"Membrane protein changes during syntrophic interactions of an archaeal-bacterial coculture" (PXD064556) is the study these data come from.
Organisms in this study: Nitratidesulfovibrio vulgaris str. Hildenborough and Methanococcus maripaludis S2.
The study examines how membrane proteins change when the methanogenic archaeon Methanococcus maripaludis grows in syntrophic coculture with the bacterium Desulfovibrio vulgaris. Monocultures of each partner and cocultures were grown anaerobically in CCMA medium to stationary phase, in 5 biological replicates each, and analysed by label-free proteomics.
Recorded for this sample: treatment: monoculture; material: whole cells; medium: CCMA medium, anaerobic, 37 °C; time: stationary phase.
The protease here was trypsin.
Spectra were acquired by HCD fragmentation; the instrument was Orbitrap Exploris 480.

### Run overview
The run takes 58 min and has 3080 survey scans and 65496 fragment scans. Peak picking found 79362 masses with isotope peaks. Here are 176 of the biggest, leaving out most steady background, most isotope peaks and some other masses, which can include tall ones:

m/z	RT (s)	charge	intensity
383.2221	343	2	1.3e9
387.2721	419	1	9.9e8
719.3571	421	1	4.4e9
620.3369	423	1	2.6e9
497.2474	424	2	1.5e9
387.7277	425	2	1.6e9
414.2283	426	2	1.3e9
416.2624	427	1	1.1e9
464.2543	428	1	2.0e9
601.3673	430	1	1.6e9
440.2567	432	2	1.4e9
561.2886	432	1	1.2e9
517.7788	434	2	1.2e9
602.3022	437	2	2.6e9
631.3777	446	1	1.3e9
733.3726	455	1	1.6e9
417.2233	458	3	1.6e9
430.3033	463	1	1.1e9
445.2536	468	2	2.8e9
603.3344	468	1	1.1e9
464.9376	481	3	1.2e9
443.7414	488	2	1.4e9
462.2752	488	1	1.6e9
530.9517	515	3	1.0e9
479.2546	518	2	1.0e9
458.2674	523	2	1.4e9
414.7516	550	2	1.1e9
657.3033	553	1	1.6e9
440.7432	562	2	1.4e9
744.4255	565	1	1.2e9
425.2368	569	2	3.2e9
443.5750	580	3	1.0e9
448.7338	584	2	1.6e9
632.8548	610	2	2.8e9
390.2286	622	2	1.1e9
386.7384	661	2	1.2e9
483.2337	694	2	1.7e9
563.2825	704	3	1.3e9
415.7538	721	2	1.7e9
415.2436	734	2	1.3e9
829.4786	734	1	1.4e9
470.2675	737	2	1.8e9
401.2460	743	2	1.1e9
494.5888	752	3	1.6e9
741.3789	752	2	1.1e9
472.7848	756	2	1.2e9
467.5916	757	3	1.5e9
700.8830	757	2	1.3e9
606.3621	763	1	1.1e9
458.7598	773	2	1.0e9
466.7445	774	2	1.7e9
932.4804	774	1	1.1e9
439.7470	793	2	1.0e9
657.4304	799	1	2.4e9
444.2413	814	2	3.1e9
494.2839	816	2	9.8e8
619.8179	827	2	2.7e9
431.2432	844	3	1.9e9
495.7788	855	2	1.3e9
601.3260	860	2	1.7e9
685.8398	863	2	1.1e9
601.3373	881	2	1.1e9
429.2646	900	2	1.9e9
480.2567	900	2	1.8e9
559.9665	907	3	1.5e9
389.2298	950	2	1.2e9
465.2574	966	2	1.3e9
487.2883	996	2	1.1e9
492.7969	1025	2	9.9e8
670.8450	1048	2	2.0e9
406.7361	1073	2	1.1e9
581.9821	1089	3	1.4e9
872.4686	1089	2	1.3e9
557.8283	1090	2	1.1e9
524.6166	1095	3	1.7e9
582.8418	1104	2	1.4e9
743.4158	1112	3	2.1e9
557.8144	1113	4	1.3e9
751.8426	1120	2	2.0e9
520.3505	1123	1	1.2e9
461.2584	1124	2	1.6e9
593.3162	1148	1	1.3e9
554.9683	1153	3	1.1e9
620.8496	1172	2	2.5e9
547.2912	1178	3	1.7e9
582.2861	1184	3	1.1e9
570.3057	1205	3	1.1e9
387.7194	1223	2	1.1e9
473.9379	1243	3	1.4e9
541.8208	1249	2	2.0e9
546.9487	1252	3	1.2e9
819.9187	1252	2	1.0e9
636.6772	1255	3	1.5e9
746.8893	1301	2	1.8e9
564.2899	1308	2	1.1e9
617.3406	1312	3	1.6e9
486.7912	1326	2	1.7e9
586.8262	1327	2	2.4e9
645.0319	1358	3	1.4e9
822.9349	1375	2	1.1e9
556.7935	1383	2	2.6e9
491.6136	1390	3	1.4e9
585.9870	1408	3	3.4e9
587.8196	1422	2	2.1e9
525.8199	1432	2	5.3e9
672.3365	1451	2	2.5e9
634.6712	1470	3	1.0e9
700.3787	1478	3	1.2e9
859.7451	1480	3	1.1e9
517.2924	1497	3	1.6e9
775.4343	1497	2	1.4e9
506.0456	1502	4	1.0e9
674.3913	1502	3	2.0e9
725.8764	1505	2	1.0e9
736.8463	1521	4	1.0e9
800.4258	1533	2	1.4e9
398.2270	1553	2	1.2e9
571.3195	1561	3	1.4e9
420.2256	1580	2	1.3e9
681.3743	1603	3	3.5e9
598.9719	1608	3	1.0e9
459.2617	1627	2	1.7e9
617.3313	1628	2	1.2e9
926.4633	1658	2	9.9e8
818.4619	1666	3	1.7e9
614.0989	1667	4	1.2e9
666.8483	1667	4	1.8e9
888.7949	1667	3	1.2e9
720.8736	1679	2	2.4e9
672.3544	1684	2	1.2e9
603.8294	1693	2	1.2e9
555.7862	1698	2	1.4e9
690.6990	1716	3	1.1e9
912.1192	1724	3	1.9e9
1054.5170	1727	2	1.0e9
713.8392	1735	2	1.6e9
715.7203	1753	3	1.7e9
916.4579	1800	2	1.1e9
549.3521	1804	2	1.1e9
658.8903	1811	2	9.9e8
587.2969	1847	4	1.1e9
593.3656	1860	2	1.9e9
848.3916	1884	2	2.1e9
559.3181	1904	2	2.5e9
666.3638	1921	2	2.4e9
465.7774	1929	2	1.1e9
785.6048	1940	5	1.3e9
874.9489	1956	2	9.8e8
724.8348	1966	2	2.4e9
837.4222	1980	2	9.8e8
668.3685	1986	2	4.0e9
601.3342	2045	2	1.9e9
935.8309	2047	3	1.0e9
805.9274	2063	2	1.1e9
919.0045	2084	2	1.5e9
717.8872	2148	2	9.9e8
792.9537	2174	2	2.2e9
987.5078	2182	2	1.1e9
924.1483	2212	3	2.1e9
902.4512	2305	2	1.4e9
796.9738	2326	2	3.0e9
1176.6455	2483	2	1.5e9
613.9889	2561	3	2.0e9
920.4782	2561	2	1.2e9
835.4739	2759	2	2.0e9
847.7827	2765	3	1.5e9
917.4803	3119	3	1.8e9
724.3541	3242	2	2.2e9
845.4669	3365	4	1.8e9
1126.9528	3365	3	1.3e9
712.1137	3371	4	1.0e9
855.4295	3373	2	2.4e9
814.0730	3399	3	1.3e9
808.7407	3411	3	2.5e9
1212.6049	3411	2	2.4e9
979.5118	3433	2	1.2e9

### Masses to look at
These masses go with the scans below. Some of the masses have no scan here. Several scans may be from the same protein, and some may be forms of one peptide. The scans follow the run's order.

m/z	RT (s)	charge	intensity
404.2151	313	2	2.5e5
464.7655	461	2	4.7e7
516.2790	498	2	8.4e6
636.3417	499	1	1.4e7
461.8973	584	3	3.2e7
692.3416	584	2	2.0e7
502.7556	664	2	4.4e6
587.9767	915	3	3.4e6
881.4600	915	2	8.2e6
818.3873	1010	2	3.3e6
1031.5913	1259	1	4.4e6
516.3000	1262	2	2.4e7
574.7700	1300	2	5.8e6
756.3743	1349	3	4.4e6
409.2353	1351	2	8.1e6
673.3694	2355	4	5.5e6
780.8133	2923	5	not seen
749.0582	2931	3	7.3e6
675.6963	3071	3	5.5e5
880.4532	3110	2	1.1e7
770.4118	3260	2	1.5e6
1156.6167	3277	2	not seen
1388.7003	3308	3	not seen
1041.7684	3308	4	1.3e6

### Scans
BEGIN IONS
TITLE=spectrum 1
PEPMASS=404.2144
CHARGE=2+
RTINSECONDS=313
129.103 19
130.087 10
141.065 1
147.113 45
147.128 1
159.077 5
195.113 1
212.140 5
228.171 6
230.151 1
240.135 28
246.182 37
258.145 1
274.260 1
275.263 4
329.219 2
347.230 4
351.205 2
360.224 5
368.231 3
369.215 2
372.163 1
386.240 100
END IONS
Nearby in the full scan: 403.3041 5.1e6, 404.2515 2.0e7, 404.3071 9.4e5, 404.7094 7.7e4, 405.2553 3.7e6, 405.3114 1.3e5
Best match: no reliable match

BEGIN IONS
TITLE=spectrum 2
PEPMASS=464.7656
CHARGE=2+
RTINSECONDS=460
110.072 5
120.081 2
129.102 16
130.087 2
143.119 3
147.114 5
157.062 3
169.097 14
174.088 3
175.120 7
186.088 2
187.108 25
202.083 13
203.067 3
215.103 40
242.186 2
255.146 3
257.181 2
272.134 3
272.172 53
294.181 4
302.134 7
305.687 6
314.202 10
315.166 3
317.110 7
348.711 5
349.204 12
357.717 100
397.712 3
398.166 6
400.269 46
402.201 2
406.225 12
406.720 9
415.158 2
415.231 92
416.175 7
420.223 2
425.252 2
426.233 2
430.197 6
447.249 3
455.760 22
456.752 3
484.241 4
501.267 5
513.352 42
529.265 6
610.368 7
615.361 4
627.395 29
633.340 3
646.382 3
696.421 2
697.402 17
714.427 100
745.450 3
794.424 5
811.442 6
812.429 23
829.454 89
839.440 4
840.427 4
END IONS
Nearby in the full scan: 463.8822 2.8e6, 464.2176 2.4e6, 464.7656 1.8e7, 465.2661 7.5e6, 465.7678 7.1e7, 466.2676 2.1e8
Best match: VDSNLKPR (firm)
Protein: NH(3)-dependent NAD(+) synthetase (nadE, Q6LXK1)
What each peak is:
175.120 → y1
272.172 → y2
400.269 → y3
513.352 → y4
257.181 → y4^2+
627.395 → y5
314.202 → y5^2+
714.427 → y6
357.717 → y6^2+
829.454 → y7
415.231 → y7^2+
215.103 → b2
302.134 → b3
416.175 → b4
529.265 → b5
255.146 → y2-17
610.368 → y5-17
305.687 → y5-17^2+
696.421 → y6-18
697.402 → y6-17
348.711 → y6-18^2+
349.204 → y6-17^2+
811.442 → y7-18
812.429 → y7-17
406.225 → y7-18^2+
406.720 → y7-17^2+
398.166 → b4-18
187.108 → a2
501.267 → a5
455.760 → parent-18^2+
174.088 → int. SN-28
202.083 → int. SN
203.067 → int. DS
242.186 → int. LK
315.166 → int. SNL
317.110 → int. DSN
430.197 → int. DSNL

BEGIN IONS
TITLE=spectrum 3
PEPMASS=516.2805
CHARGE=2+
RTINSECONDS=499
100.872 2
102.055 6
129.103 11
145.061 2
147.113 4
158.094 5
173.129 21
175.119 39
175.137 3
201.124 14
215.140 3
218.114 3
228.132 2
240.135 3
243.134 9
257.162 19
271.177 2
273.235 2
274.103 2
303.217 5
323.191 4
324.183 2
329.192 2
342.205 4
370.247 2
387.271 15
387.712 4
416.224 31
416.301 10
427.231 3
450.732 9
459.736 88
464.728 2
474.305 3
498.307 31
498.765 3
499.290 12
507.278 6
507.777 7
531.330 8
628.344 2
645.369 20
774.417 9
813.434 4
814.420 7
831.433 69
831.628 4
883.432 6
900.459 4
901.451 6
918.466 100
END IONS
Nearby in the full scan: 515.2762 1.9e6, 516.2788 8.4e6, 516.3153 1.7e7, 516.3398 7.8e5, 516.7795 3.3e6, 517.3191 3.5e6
Best match: ISGENDLKR (firm)
Protein: UPF0292 protein MMP1348 (MMP1348, Q6LXK2)
What each peak is:
175.119 → y1
303.217 → y2
416.301 → y3
531.330 → y4
645.369 → y5
323.191 → y5^2+
774.417 → y6
387.712 → y6^2+
831.433 → y7
416.224 → y7^2+
918.466 → y8
459.736 → y8^2+
201.124 → b2
158.094 → y1-17
257.162 → y4-18^2+
628.344 → y5-17
813.434 → y7-18
814.420 → y7-17
900.459 → y8-18
901.451 → y8-17
450.732 → y8-18^2+
240.135 → b3-18
173.129 → a2
507.278 → parent-18^2+
507.777 → parent-17^2+
145.061 → int. SG
274.103 → int. SGE
102.055 → E immonium

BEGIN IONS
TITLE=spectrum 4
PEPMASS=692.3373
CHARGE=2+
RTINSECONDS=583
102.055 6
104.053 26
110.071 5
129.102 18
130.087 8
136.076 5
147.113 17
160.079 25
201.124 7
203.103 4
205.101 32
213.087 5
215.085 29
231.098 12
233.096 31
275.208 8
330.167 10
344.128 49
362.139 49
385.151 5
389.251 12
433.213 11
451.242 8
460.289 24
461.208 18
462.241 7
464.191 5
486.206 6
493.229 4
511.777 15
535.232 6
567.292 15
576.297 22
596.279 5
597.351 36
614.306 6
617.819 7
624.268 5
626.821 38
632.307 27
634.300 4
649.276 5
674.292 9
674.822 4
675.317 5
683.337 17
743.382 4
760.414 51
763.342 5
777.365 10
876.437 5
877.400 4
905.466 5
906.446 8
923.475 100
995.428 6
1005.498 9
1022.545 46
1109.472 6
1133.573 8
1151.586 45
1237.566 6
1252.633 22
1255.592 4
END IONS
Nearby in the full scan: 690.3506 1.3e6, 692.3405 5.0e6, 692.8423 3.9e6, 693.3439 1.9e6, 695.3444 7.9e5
Best match: MTEVYYHANKK (good)
Protein: NH(3)-dependent NAD(+) synthetase (nadE, Q6LXK1)
What each peak is:
147.113 → y1
275.208 → y2
389.251 → y3
460.289 → y4
597.351 → y5
760.414 → y6
923.475 → y7
462.241 → y7^2+
1022.545 → y8
511.777 → y8^2+
1151.586 → y9
576.297 → y9^2+
1252.633 → y10
626.821 → y10^2+
233.096 → b2
362.139 → b3
461.208 → b4
624.268 → b5
995.428 → b8
1109.472 → b9
1237.566 → b10
129.102 → y1-18
130.087 → y1-17
743.382 → y6-17
906.446 → y7-17
1133.573 → y9-18
567.292 → y9-18^2+
617.819 → y10-18^2+
215.085 → b2-18
344.128 → b3-18
205.101 → a2
433.213 → a4
596.279 → a5
683.337 → parent-18^2+
203.103 → int. TE-28
213.087 → int. TE-18
231.098 → int. TE
330.167 → int. TEV
451.242 → int. HANK
464.191 → int. YYH
493.229 → int. TEVY
535.232 → int. YYHA
102.055 → E immonium
104.053 → M immonium
110.071 → H immonium
136.076 → Y immonium

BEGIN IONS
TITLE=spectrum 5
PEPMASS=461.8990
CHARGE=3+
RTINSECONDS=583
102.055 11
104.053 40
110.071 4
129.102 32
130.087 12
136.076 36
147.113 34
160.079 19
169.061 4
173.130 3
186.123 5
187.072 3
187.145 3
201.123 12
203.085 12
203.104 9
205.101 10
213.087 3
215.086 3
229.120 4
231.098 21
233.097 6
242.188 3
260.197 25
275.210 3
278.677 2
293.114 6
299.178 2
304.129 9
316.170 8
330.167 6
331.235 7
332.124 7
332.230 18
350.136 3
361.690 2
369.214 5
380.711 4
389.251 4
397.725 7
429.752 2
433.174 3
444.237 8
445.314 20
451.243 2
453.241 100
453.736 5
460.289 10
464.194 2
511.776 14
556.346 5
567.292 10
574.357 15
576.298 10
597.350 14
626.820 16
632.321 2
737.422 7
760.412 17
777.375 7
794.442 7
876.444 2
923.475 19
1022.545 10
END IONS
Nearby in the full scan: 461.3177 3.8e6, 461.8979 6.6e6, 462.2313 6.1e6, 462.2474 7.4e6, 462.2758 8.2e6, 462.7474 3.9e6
Same neutral mass as scan 4, in a different charge state and at about the same time. Shared peaks include that scan's y4, y5, y6, y7, y8, y8^2+, y9^2+ and y10^2+.
Best match: MTEVYYHANKK (firm)
Protein: NH(3)-dependent NAD(+) synthetase (nadE, Q6LXK1)
What each peak is:
147.113 → y1
275.210 → y2
389.251 → y3
460.289 → y4
597.350 → y5
299.178 → y5^2+
760.412 → y6
380.711 → y6^2+
923.475 → y7
1022.545 → y8
511.776 → y8^2+
576.298 → y9^2+
626.820 → y10^2+
233.097 → b2
129.102 → y1-18
130.087 → y1-17
567.292 → y9-18^2+
215.086 → b2-18
205.101 → a2
330.167 → int. TEV
451.243 → int. HANK
464.194 → int. YYH
102.055 → E immonium
104.053 → M immonium
110.071 → H immonium
136.076 → Y immonium
Looks chimeric with: EGYELGKK (2+, m/z 462.25): b2 187.072, y3 332.230, b3 350.136, y4 445.314, y5 574.357, y6 737.422, b7 777.375, y7 794.442

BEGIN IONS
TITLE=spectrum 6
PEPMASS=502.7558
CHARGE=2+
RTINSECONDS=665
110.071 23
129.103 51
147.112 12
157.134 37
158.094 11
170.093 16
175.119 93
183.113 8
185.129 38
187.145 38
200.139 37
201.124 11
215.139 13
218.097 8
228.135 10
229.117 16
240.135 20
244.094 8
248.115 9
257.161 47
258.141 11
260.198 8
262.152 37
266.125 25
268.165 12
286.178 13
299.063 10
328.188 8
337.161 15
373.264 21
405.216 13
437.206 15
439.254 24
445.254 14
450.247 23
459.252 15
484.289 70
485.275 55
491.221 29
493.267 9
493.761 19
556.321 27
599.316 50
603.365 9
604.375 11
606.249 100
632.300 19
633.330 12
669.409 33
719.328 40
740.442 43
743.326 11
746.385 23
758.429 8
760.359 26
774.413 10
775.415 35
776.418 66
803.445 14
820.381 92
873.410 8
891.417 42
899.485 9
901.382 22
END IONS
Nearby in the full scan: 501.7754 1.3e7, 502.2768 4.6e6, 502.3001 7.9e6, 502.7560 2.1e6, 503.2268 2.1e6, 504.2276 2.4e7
Best match: LATIDNDSR (firm)
Protein: UPF0292 protein MMP1348 (MMP1348, Q6LXK2)
What each peak is:
175.119 → y1
262.152 → y2
491.221 → y4
606.249 → y5
719.328 → y6
820.381 → y7
891.417 → y8
185.129 → b2
286.178 → b3
158.094 → y1-17
873.410 → y8-18
437.206 → y8-18^2+
268.165 → b3-18
157.134 → a2

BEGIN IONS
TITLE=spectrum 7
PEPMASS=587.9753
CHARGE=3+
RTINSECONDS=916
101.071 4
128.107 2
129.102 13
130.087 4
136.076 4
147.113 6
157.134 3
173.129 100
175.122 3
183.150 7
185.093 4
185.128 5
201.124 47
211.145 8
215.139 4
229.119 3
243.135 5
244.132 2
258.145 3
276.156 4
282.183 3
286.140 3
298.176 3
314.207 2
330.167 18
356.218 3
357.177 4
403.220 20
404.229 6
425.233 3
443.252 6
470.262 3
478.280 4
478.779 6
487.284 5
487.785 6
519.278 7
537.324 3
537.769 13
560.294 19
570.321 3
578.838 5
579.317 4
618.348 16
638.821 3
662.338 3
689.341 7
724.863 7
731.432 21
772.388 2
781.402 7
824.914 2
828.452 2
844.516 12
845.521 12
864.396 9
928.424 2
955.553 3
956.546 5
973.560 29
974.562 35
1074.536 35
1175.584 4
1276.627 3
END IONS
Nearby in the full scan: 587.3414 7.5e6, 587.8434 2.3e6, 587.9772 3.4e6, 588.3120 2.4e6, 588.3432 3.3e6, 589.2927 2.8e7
Best match: TVIATTTPISDEKEEK (firm)
Protein: UPF0292 protein MMP1348 (MMP1348, Q6LXK2)
What each peak is:
147.113 → y1
276.156 → y2
662.338 → y5
864.396 → y7
1074.536 → y9
537.769 → y9^2+
1175.584 → y10
1276.627 → y11
638.821 → y11^2+
689.341 → y12^2+
724.863 → y13^2+
781.402 → y14^2+
201.124 → b2
314.207 → b3
129.102 → y1-18
130.087 → y1-17
258.145 → y2-18
173.129 → a2
157.134 → int. IA-28
183.150 → int. PI-28
185.128 → int. IA
211.145 → int. PI
298.176 → int. PIS

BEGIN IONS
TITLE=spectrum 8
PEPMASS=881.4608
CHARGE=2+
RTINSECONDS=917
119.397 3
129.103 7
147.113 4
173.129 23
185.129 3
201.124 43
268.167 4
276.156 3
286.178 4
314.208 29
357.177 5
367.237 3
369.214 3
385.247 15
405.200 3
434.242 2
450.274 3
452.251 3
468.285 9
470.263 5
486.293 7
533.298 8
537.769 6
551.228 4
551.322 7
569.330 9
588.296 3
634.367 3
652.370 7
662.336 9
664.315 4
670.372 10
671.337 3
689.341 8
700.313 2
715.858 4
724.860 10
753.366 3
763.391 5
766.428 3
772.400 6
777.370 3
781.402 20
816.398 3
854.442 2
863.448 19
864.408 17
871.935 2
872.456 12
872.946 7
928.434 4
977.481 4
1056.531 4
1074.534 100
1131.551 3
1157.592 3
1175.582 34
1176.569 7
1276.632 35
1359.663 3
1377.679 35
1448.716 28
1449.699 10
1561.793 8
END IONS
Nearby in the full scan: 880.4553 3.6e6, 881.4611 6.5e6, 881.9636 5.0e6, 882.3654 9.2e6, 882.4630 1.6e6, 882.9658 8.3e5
Same neutral mass as scan 7, at another charge and at about the same time. Recurring here: scan 7's y5, y9, y9^2+, y10, y11, y12^2+, y13^2+ and y14^2+.
Best match: TVIATTTPISDEKEEK (firm)
Protein: UPF0292 protein MMP1348 (MMP1348, Q6LXK2)
What each peak is:
147.113 → y1
276.156 → y2
405.200 → y3
533.298 → y4
662.336 → y5
777.370 → y6
977.481 → y8
1074.534 → y9
537.769 → y9^2+
1175.582 → y10
588.296 → y10^2+
1276.632 → y11
1377.679 → y12
689.341 → y12^2+
1448.716 → y13
724.860 → y13^2+
1561.793 → y14
781.402 → y14^2+
201.124 → b2
314.208 → b3
385.247 → b4
486.293 → b5
129.103 → y1-18
1056.531 → y9-18
1359.663 → y12-18
715.858 → y13-18^2+
772.400 → y14-18^2+
367.237 → b4-18
468.285 → b5-18
569.330 → b6-18
670.372 → b7-18
173.129 → a2
872.456 → parent-18^2+
872.946 → parent-17^2+
185.129 → int. IA
268.167 → int. IAT-18
286.178 → int. IAT

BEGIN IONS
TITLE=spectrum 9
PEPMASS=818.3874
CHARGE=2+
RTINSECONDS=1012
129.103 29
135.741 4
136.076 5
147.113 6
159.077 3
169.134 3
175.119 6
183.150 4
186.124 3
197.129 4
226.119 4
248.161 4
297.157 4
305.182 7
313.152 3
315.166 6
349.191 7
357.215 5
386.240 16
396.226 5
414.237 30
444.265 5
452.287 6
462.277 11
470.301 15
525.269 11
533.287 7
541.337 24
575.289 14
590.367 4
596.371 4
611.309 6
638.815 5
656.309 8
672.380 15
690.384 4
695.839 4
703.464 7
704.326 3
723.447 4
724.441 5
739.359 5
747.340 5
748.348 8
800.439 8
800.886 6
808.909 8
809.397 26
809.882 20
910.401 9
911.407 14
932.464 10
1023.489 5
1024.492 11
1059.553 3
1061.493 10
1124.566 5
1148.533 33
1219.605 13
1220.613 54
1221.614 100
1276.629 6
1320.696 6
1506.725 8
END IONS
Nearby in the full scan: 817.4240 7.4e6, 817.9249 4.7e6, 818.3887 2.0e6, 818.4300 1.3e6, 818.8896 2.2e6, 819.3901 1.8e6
Best match: GTSNKSEIYMGYGTK (firm)
Protein: NH(3)-dependent NAD(+) synthetase (nadE, Q6LXK1)
What each peak is:
147.113 → y1
248.161 → y2
305.182 → y3
525.269 → y5
656.309 → y6
932.464 → y8
1061.493 → y9
1148.533 → y10
1276.629 → y11
638.815 → y11^2+
695.839 → y12^2+
739.359 → y13^2+
159.077 → b2
704.326 → b7
129.103 → y1-18
809.882 → parent-17^2+
136.076 → Y immonium

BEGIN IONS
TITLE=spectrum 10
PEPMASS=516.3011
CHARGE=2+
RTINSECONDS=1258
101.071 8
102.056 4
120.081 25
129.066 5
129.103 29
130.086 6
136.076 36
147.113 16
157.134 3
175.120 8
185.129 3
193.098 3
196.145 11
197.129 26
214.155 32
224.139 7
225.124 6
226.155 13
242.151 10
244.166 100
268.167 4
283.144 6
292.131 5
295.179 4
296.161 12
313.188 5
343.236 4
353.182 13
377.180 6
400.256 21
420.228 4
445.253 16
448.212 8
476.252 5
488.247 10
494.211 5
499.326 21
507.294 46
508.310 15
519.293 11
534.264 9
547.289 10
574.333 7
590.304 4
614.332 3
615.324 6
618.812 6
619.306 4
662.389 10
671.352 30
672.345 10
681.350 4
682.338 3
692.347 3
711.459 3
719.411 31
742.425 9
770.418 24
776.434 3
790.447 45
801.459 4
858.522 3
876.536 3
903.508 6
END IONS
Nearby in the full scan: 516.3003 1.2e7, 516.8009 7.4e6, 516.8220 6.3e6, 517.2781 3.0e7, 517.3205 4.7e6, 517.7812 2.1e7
Best match: QLAGYVGVPK (firm)
Protein: NH(3)-dependent NAD(+) synthetase (nadE, Q6LXK1)
What each peak is:
147.113 → y1
244.166 → y2
343.236 → y3
400.256 → y4
499.326 → y5
662.389 → y6
719.411 → y7
790.447 → y8
242.151 → b2
313.188 → b3
129.103 → y1-18
130.086 → y1-17
226.155 → y2-18
224.139 → b2-18
225.124 → b2-17
295.179 → b3-18
296.161 → b3-17
353.182 → b4-17
614.332 → b6-18
671.352 → b7-18
770.418 → b8-18
101.071 → a1
214.155 → a2
507.294 → parent-18^2+
129.066 → int. AG
157.134 → int. LA-28
185.129 → int. LA
197.129 → int. VP
292.131 → int. AGY
377.180 → int. GYVG
136.076 → Y immonium

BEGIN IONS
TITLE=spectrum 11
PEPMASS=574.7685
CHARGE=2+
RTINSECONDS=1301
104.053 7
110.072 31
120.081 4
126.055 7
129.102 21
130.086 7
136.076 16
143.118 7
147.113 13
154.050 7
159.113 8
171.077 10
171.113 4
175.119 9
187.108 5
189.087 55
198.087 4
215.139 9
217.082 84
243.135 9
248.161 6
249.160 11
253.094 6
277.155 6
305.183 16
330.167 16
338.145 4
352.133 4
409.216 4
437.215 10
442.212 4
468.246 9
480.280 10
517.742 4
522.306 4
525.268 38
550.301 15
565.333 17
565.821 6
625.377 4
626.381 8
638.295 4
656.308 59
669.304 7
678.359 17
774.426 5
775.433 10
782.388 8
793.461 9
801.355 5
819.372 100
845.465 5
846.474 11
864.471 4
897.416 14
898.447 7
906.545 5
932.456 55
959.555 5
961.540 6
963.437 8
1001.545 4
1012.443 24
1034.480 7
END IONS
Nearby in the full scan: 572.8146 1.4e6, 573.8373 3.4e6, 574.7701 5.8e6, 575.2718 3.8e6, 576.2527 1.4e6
Relative to scan 9, this peptide measures about 487.24 Da lighter. The peaks in common include that scan's y1, y2, y3, y5, y6 and y8. Moved by the same mass: that scan's b7 to 217.082 (b2 here).
Best match: SEIYMGYGTK (firm)
Protein: NH(3)-dependent NAD(+) synthetase (nadE, Q6LXK1)
What each peak is:
147.113 → y1
248.161 → y2
305.183 → y3
468.246 → y4
525.268 → y5
656.308 → y6
819.372 → y7
932.456 → y8
217.082 → b2
330.167 → b3
129.102 → y1-18
130.086 → y1-17
638.295 → y6-18
801.355 → y7-18
189.087 → a2
215.139 → int. EI-28
243.135 → int. EI
249.160 → int. IY-28
277.155 → int. IY
352.133 → int. YMG
104.053 → M immonium
136.076 → Y immonium

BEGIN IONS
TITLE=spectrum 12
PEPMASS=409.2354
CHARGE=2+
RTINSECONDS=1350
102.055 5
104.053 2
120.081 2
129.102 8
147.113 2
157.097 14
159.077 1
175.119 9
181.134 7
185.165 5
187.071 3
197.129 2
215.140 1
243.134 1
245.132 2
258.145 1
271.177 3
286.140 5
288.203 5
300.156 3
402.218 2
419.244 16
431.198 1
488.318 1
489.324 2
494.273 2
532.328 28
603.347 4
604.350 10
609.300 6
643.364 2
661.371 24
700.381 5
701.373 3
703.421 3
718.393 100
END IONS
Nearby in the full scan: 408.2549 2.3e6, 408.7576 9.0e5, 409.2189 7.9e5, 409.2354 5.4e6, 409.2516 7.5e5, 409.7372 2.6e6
Best match: VGELMLR (firm)
Protein: NH(3)-dependent NAD(+) synthetase (nadE, Q6LXK1)
What each peak is:
175.119 → y1
288.203 → y2
419.244 → y3
532.328 → y4
661.371 → y5
718.393 → y6
157.097 → b2
286.140 → b3
271.177 → y2-17
402.218 → y3-17
643.364 → y5-18
700.381 → y6-18
701.373 → y6-17
129.102 → a2
258.145 → a3
159.077 → int. GE-28
187.071 → int. GE
215.140 → int. EL-28
243.134 → int. EL
245.132 → int. LM
300.156 → int. GEL
431.198 → int. GELM
102.055 → E immonium
104.053 → M immonium

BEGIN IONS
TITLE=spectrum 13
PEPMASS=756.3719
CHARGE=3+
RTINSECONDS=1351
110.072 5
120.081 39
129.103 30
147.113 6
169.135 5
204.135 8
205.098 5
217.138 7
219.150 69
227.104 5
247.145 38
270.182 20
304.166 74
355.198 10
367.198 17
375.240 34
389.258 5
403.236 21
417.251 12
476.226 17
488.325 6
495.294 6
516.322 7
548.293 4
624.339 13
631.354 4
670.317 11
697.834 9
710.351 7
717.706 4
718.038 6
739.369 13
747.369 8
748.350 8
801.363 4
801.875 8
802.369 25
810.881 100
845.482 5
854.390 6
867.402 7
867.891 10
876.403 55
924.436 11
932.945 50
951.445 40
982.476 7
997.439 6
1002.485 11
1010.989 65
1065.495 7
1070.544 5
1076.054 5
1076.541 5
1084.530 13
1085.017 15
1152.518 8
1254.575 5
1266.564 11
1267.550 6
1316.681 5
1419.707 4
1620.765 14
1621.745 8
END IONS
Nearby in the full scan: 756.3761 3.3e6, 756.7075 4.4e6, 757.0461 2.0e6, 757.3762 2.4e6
Best match: VFGVIMPEKNSNPDDEKYGK (firm)
Protein: NH(3)-dependent NAD(+) synthetase (nadE, Q6LXK1)
What each peak is:
147.113 → y1
204.135 → y2
367.198 → y3
495.294 → y4
624.339 → y5
739.369 → y6
854.390 → y7
951.445 → y8
476.226 → y8^2+
1065.495 → y9
1152.518 → y10
1266.564 → y11
697.834 → y12^2+
1620.765 → y14
810.881 → y14^2+
876.403 → y15^2+
932.945 → y16^2+
982.476 → y17^2+
1010.989 → y18^2+
1084.530 → y19^2+
247.145 → b2
304.166 → b3
403.236 → b4
516.322 → b5
1316.681 → b12
129.103 → y1-18
801.875 → y14-18^2+
802.369 → y14-17^2+
867.402 → y15-18^2+
867.891 → y15-17^2+
924.436 → y16-17^2+
1002.485 → y18-17^2+
219.150 → a2
375.240 → a4
488.325 → a5
205.098 → int. FG
227.104 → int. PE
270.182 → int. GVI
355.198 → int. PEK
417.251 → int. FGVI
670.317 → int. PEKNSN
120.081 → F immonium

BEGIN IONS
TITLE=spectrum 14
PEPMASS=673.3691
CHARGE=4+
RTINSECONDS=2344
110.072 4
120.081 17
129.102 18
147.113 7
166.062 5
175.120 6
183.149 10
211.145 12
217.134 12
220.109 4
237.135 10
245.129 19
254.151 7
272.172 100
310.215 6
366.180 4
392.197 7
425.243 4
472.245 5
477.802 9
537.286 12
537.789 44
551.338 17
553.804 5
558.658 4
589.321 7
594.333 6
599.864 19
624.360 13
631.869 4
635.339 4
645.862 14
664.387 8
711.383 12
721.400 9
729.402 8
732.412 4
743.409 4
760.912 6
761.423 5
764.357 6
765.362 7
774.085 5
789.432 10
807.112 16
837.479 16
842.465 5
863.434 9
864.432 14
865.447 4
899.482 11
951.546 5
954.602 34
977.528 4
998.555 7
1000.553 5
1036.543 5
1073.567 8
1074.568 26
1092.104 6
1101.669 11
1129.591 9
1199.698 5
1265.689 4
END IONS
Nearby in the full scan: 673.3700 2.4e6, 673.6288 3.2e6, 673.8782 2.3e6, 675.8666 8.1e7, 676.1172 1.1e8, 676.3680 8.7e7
Best match: VHEIRKEVDAIMVGIGTVLKDDPR (good)
Protein: UPF0292 protein MMP1348 (MMP1348, Q6LXK2)
What each peak is:
175.120 → y1
272.172 → y2
743.409 → y6
842.465 → y7
1000.553 → y9
237.135 → b2
366.180 → b3
553.804 → b9^2+
589.321 → b10^2+
645.862 → b11^2+
711.383 → b12^2+
760.912 → b13^2+
789.432 → b14^2+
807.112 → b22^3+
472.245 → int. KEVD
110.072 → H immonium

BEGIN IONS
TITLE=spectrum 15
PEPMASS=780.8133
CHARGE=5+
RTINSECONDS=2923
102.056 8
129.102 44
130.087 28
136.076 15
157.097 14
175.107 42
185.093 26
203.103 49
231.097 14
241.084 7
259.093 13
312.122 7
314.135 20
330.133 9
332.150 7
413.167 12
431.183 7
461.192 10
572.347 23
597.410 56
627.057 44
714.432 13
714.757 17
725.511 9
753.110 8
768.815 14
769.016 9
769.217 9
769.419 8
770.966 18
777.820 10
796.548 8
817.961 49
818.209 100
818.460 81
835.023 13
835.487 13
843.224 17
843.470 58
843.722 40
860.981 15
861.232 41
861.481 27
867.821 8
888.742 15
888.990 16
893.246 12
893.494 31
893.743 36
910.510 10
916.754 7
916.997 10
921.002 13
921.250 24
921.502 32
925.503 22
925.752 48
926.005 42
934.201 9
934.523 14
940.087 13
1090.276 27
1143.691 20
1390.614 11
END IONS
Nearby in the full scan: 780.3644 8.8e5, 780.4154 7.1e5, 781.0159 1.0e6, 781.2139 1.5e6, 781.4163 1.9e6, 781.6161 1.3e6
Best match: unidentified

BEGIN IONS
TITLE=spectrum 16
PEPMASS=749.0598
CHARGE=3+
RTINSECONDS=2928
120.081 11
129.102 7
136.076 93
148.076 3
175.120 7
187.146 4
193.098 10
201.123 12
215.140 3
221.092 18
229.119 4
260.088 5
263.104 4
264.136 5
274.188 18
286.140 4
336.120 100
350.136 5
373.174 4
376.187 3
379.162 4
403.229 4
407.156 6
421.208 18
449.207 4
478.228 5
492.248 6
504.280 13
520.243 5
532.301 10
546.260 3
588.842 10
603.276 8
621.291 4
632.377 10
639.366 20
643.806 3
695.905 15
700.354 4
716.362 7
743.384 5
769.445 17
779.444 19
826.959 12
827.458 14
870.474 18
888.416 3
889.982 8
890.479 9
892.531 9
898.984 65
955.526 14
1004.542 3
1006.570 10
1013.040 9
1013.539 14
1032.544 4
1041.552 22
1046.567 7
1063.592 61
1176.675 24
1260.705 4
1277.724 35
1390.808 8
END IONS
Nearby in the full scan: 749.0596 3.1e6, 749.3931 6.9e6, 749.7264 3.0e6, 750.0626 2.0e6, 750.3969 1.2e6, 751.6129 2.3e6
Best match: YGDLGSDFLTIGNLFKTEVR (firm)
Protein: NH(3)-dependent NAD(+) synthetase (nadE, Q6LXK1)
What each peak is:
175.120 → y1
274.188 → y2
403.229 → y3
504.280 → y4
632.377 → y5
779.444 → y6
892.531 → y7
1006.570 → y8
1063.592 → y9
532.301 → y9^2+
1176.675 → y10
588.842 → y10^2+
1277.724 → y11
639.366 → y11^2+
1390.808 → y12
695.905 → y12^2+
769.445 → y13^2+
826.959 → y14^2+
870.474 → y15^2+
898.984 → y16^2+
955.526 → y17^2+
1013.040 → y18^2+
1041.552 → y19^2+
221.092 → b2
336.120 → b3
449.207 → b4
1046.567 → y9-17
1260.705 → y11-17
889.982 → y16-18^2+
1032.544 → y19-18^2+
193.098 → a2
421.208 → a4
743.384 → parent-17^3+
187.146 → int. LT-28
201.123 → int. DL-28
215.140 → int. LT
229.119 → int. DL
260.088 → int. GSD
263.104 → int. DF
286.140 → int. GDL
350.136 → int. SDF
373.174 → int. DLGS
376.187 → int. DFL
407.156 → int. GSDF
120.081 → F immonium
136.076 → Y immonium
827.458 → y14^2+ 13C
890.479 → y16-18^2+ 13C
1013.539 → y18^2+ 13C

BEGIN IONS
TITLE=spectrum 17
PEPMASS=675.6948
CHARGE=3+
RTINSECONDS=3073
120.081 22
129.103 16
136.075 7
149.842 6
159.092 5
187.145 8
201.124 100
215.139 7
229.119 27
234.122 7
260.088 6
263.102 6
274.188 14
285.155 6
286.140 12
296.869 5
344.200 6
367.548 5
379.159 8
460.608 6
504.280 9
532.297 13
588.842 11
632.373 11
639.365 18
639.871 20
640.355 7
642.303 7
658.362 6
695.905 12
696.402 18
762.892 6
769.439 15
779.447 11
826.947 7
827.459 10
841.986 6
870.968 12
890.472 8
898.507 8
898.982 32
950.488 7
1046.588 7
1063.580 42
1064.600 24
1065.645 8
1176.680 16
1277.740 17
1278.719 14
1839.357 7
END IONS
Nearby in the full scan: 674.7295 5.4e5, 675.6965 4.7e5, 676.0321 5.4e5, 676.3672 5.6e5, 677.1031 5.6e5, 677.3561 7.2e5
Relative to scan 16, the neutral mass is about 220.09 Da lighter. The peaks in common include scan 16's y10, y10^2+, y11, y11^2+, y12^2+, y13^2+, y14^2+ and y16^2+. Moved by the same mass: scan 16's b4 to 229.119 (b2 here).
Best match: DLGSDFLTIGNLFKTEVR (firm)
Protein: NH(3)-dependent NAD(+) synthetase (nadE, Q6LXK1)
What each peak is:
274.188 → y2
504.280 → y4
632.373 → y5
779.447 → y6
1063.580 → y9
532.297 → y9^2+
1176.680 → y10
588.842 → y10^2+
1277.740 → y11
639.365 → y11^2+
695.905 → y12^2+
769.439 → y13^2+
826.947 → y14^2+
898.982 → y16^2+
229.119 → b2
286.140 → b3
890.472 → y16-17^2+
201.124 → a2
187.145 → int. LT-28
215.139 → int. LT
260.088 → int. GSD
263.102 → int. DF
285.155 → int. IGN
120.081 → F immonium
639.871 → y11^2+ 13C
696.402 → y12^2+ 13C

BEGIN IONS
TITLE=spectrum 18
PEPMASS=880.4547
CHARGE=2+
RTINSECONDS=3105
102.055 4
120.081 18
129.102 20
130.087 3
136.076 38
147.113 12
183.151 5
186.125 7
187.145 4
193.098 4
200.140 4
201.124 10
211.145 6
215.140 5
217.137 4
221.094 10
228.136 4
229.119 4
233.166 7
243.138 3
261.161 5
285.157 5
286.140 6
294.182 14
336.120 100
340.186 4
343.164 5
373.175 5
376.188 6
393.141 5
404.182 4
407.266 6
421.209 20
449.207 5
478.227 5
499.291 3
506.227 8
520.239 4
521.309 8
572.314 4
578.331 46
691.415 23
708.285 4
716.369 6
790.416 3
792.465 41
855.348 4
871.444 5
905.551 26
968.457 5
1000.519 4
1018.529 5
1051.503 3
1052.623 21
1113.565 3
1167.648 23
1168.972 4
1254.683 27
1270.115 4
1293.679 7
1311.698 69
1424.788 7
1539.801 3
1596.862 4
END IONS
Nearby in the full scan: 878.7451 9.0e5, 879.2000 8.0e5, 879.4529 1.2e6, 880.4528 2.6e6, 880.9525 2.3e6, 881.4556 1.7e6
Compared with scan 16, this peptide measures about 485.26 Da lighter. Recurring here: scan 16's b2, b3 and b4. Moved by the same mass: that scan's y5 to 147.113 (y1 here), y6 to 294.182 (y2 here), y7 to 407.266 (y3 here), y8 to 521.309 (y4 here), y9 to 578.331 (y5 here).
Best match: YGDLGSDFLTIGNLFK (firm)
Protein: NH(3)-dependent NAD(+) synthetase (nadE, Q6LXK1)
What each peak is:
147.113 → y1
294.182 → y2
407.266 → y3
521.309 → y4
578.331 → y5
691.415 → y6
792.465 → y7
905.551 → y8
1052.623 → y9
1167.648 → y10
1254.683 → y11
1311.698 → y12
1424.788 → y13
1539.801 → y14
221.094 → b2
336.120 → b3
449.207 → b4
506.227 → b5
708.285 → b7
855.348 → b8
129.102 → y1-18
130.087 → y1-17
1293.679 → y12-18
790.416 → y15-17^2+
193.098 → a2
421.209 → a4
871.444 → parent-18^2+
187.145 → int. LT-28
200.140 → int. NL-28
201.124 → int. DL-28
215.140 → int. LT
228.136 → int. NL
229.119 → int. DL
233.166 → int. FL-28
261.161 → int. FL
285.157 → int. IGN
286.140 → int. GDL
343.164 → int. GDLG
373.175 → int. DLGS
376.188 → int. DFL
120.081 → F immonium
136.076 → Y immonium

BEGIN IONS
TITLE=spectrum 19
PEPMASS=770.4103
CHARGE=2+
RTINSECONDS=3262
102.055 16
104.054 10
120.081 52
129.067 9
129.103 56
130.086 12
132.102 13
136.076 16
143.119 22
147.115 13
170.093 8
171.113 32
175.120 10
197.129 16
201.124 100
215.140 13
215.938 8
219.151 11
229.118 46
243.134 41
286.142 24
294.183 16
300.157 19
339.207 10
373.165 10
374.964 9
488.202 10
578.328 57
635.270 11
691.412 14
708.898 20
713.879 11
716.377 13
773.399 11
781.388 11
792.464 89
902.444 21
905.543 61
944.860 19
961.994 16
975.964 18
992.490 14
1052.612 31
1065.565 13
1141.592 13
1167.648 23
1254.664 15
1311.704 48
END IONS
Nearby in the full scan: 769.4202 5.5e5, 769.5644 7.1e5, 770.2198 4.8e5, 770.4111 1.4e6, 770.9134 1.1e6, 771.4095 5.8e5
Relative to scan 18, this peptide measures about 220.09 Da lighter. Recurring here: scan 18's y5, y6, y7, y8, y9, y10, y11 and y12. Shifted by that mass: that scan's b4 to 229.118 (b2 here), b5 to 286.142 (b3 here), b7 to 488.202 (b5 here), b8 to 635.270 (b6 here).
Best match: DLGSDFLTIGNLFK (firm)
Protein: NH(3)-dependent NAD(+) synthetase (nadE, Q6LXK1)
What each peak is:
147.115 → y1
294.183 → y2
578.328 → y5
691.412 → y6
792.464 → y7
905.543 → y8
1052.612 → y9
1167.648 → y10
1254.664 → y11
1311.704 → y12
229.118 → b2
286.142 → b3
373.165 → b4
488.202 → b5
635.270 → b6
129.103 → y1-18
130.086 → y1-17
201.124 → a2
143.119 → int. LG-28
171.113 → int. LG
197.129 → int. LT-18
215.140 → int. LT
120.081 → F immonium

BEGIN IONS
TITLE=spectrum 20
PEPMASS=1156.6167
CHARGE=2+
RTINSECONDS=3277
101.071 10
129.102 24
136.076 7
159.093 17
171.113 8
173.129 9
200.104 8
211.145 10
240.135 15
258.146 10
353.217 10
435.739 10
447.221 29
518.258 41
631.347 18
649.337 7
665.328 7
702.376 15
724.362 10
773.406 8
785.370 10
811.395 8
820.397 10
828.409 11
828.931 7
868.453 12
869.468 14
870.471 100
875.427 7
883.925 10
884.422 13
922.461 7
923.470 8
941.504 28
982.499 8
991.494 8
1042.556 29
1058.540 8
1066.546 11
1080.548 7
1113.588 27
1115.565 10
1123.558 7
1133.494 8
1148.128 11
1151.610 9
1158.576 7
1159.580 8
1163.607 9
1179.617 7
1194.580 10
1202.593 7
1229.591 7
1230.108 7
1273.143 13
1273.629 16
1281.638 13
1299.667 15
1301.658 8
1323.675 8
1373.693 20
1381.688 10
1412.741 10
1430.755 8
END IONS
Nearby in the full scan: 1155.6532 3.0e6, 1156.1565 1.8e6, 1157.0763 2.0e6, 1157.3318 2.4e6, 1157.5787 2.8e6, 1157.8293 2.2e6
Best match: no reliable match

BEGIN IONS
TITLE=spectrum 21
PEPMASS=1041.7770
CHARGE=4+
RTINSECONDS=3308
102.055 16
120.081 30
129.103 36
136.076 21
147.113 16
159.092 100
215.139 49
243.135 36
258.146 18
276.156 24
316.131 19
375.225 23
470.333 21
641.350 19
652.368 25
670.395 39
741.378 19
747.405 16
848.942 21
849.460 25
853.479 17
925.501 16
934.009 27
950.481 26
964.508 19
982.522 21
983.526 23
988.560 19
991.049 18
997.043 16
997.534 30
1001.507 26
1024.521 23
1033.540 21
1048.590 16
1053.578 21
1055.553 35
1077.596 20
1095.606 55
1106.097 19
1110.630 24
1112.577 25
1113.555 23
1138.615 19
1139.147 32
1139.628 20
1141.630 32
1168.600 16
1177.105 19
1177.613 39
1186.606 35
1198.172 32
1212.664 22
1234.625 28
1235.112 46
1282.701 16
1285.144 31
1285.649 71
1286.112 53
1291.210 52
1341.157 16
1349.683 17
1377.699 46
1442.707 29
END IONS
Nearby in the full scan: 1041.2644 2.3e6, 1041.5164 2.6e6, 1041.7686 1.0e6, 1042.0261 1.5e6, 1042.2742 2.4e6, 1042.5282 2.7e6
Best match: EIIDKAPSAGLWEGQTDEDELGISYETLDKLLNLMEK (good)
Protein: NH(3)-dependent NAD(+) synthetase (nadE, Q6LXK1)
What each peak is:
147.113 → y1
276.156 → y2
747.405 → y6
934.009 → y16^2+
1112.577 → y19^2+
1177.105 → y20^2+
1234.625 → y21^2+
1285.144 → y22^2+
1377.699 → y24^2+
243.135 → b2
925.501 → b9
982.522 → b10
1095.606 → b11
641.350 → b12^2+
848.942 → b16^2+
1177.613 → b32^3+
129.103 → y1-18
258.146 → y2-18
1168.600 → y20-17^2+
652.368 → b6-18
964.508 → b10-18
1077.596 → b11-18
102.055 → a1
215.139 → a2
136.076 → Y immonium
159.092 → W immonium
983.526 → b10 13C
1285.649 → y22^2+ 13C

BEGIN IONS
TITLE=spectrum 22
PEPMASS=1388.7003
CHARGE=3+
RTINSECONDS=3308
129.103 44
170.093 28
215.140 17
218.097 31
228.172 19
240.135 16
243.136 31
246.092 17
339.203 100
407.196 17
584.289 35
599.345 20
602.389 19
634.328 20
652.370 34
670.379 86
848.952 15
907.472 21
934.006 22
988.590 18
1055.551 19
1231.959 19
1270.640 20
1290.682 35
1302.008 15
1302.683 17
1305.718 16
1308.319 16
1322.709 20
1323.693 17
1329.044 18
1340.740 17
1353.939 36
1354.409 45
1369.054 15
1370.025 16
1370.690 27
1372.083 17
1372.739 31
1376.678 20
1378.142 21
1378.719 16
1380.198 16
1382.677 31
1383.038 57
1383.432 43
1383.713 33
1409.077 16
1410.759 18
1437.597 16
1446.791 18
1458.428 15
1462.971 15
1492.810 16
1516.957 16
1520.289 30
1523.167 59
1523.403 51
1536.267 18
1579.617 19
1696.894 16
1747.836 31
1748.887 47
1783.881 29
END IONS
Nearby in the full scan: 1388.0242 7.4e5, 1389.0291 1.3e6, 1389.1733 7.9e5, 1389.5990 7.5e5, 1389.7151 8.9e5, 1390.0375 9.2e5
Best match: EIIDKAPSAGLWEGQTDEDELGISYETLDKLLNLMEK (good)
Protein: NH(3)-dependent NAD(+) synthetase (nadE, Q6LXK1)
What each peak is:
407.196 → y3
634.328 → y5
988.590 → y8
1446.791 → y12
1696.894 → y14
848.952 → y14^2+
934.006 → y16^2+
1747.836 → y31^2+
243.136 → b2
599.345 → b5
670.379 → b6
129.103 → y1-18
652.370 → b6-18
215.140 → a2
1382.677 → parent-18^3+
1383.038 → parent-17^3+

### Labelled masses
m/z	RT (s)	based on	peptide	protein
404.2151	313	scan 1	unknown	-
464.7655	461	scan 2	VDSNLKPR	nadE
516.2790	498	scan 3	ISGENDLKR	UPF0292 protein MMP1348 (Q6LXK2)
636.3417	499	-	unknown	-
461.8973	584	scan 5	MTEVYYHANKK	nadE
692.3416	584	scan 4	MTEVYYHANKK	nadE
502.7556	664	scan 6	LATIDNDSR	UPF0292 protein MMP1348 (Q6LXK2)
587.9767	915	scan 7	TVIATTTPISDEKEEK	UPF0292 protein MMP1348 (Q6LXK2)
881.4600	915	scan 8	TVIATTTPISDEKEEK	UPF0292 protein MMP1348 (Q6LXK2)
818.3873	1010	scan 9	GTSNKSEIYMGYGTK	nadE
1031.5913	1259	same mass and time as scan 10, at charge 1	QLAGYVGVPK	nadE
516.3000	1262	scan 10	QLAGYVGVPK	nadE
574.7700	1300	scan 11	SEIYMGYGTK	nadE
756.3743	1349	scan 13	VFGVIMPEKNSNPDDEKYGK	nadE
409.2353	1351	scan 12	VGELMLR	nadE
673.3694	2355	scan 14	VHEIRKEVDAIMVGIGTVLKDDPR	UPF0292 protein MMP1348 (Q6LXK2)
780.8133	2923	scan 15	unknown	-
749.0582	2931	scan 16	YGDLGSDFLTIGNLFKTEVR	nadE
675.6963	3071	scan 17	DLGSDFLTIGNLFKTEVR	nadE
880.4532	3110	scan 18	YGDLGSDFLTIGNLFK	nadE
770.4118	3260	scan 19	DLGSDFLTIGNLFK	nadE
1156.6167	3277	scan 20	unknown	-
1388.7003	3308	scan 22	EIIDKAPSAGLWEGQTDEDELGISYETLDKLLNLMEK	nadE
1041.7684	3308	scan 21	EIIDKAPSAGLWEGQTDEDELGISYETLDKLLNLMEK	nadE

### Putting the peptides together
- Scans 2, 4, 5, 9, 10, 11, 12, 13, 16, 17, 18, 19, 21 and 22: 12 peptides of NH(3)-dependent NAD(+) synthetase (nadE, Q6LXK1). These scans cover residues 57-76, 113-120, 123-133, 139-220 and 238-244 of its 258 residues.
- Scans 3, 6, 7, 8 and 14: 4 peptides of UPF0292 protein MMP1348 (MMP1348, Q6LXK2). These scans cover residues 154-195 and 233-248 of its 360 residues.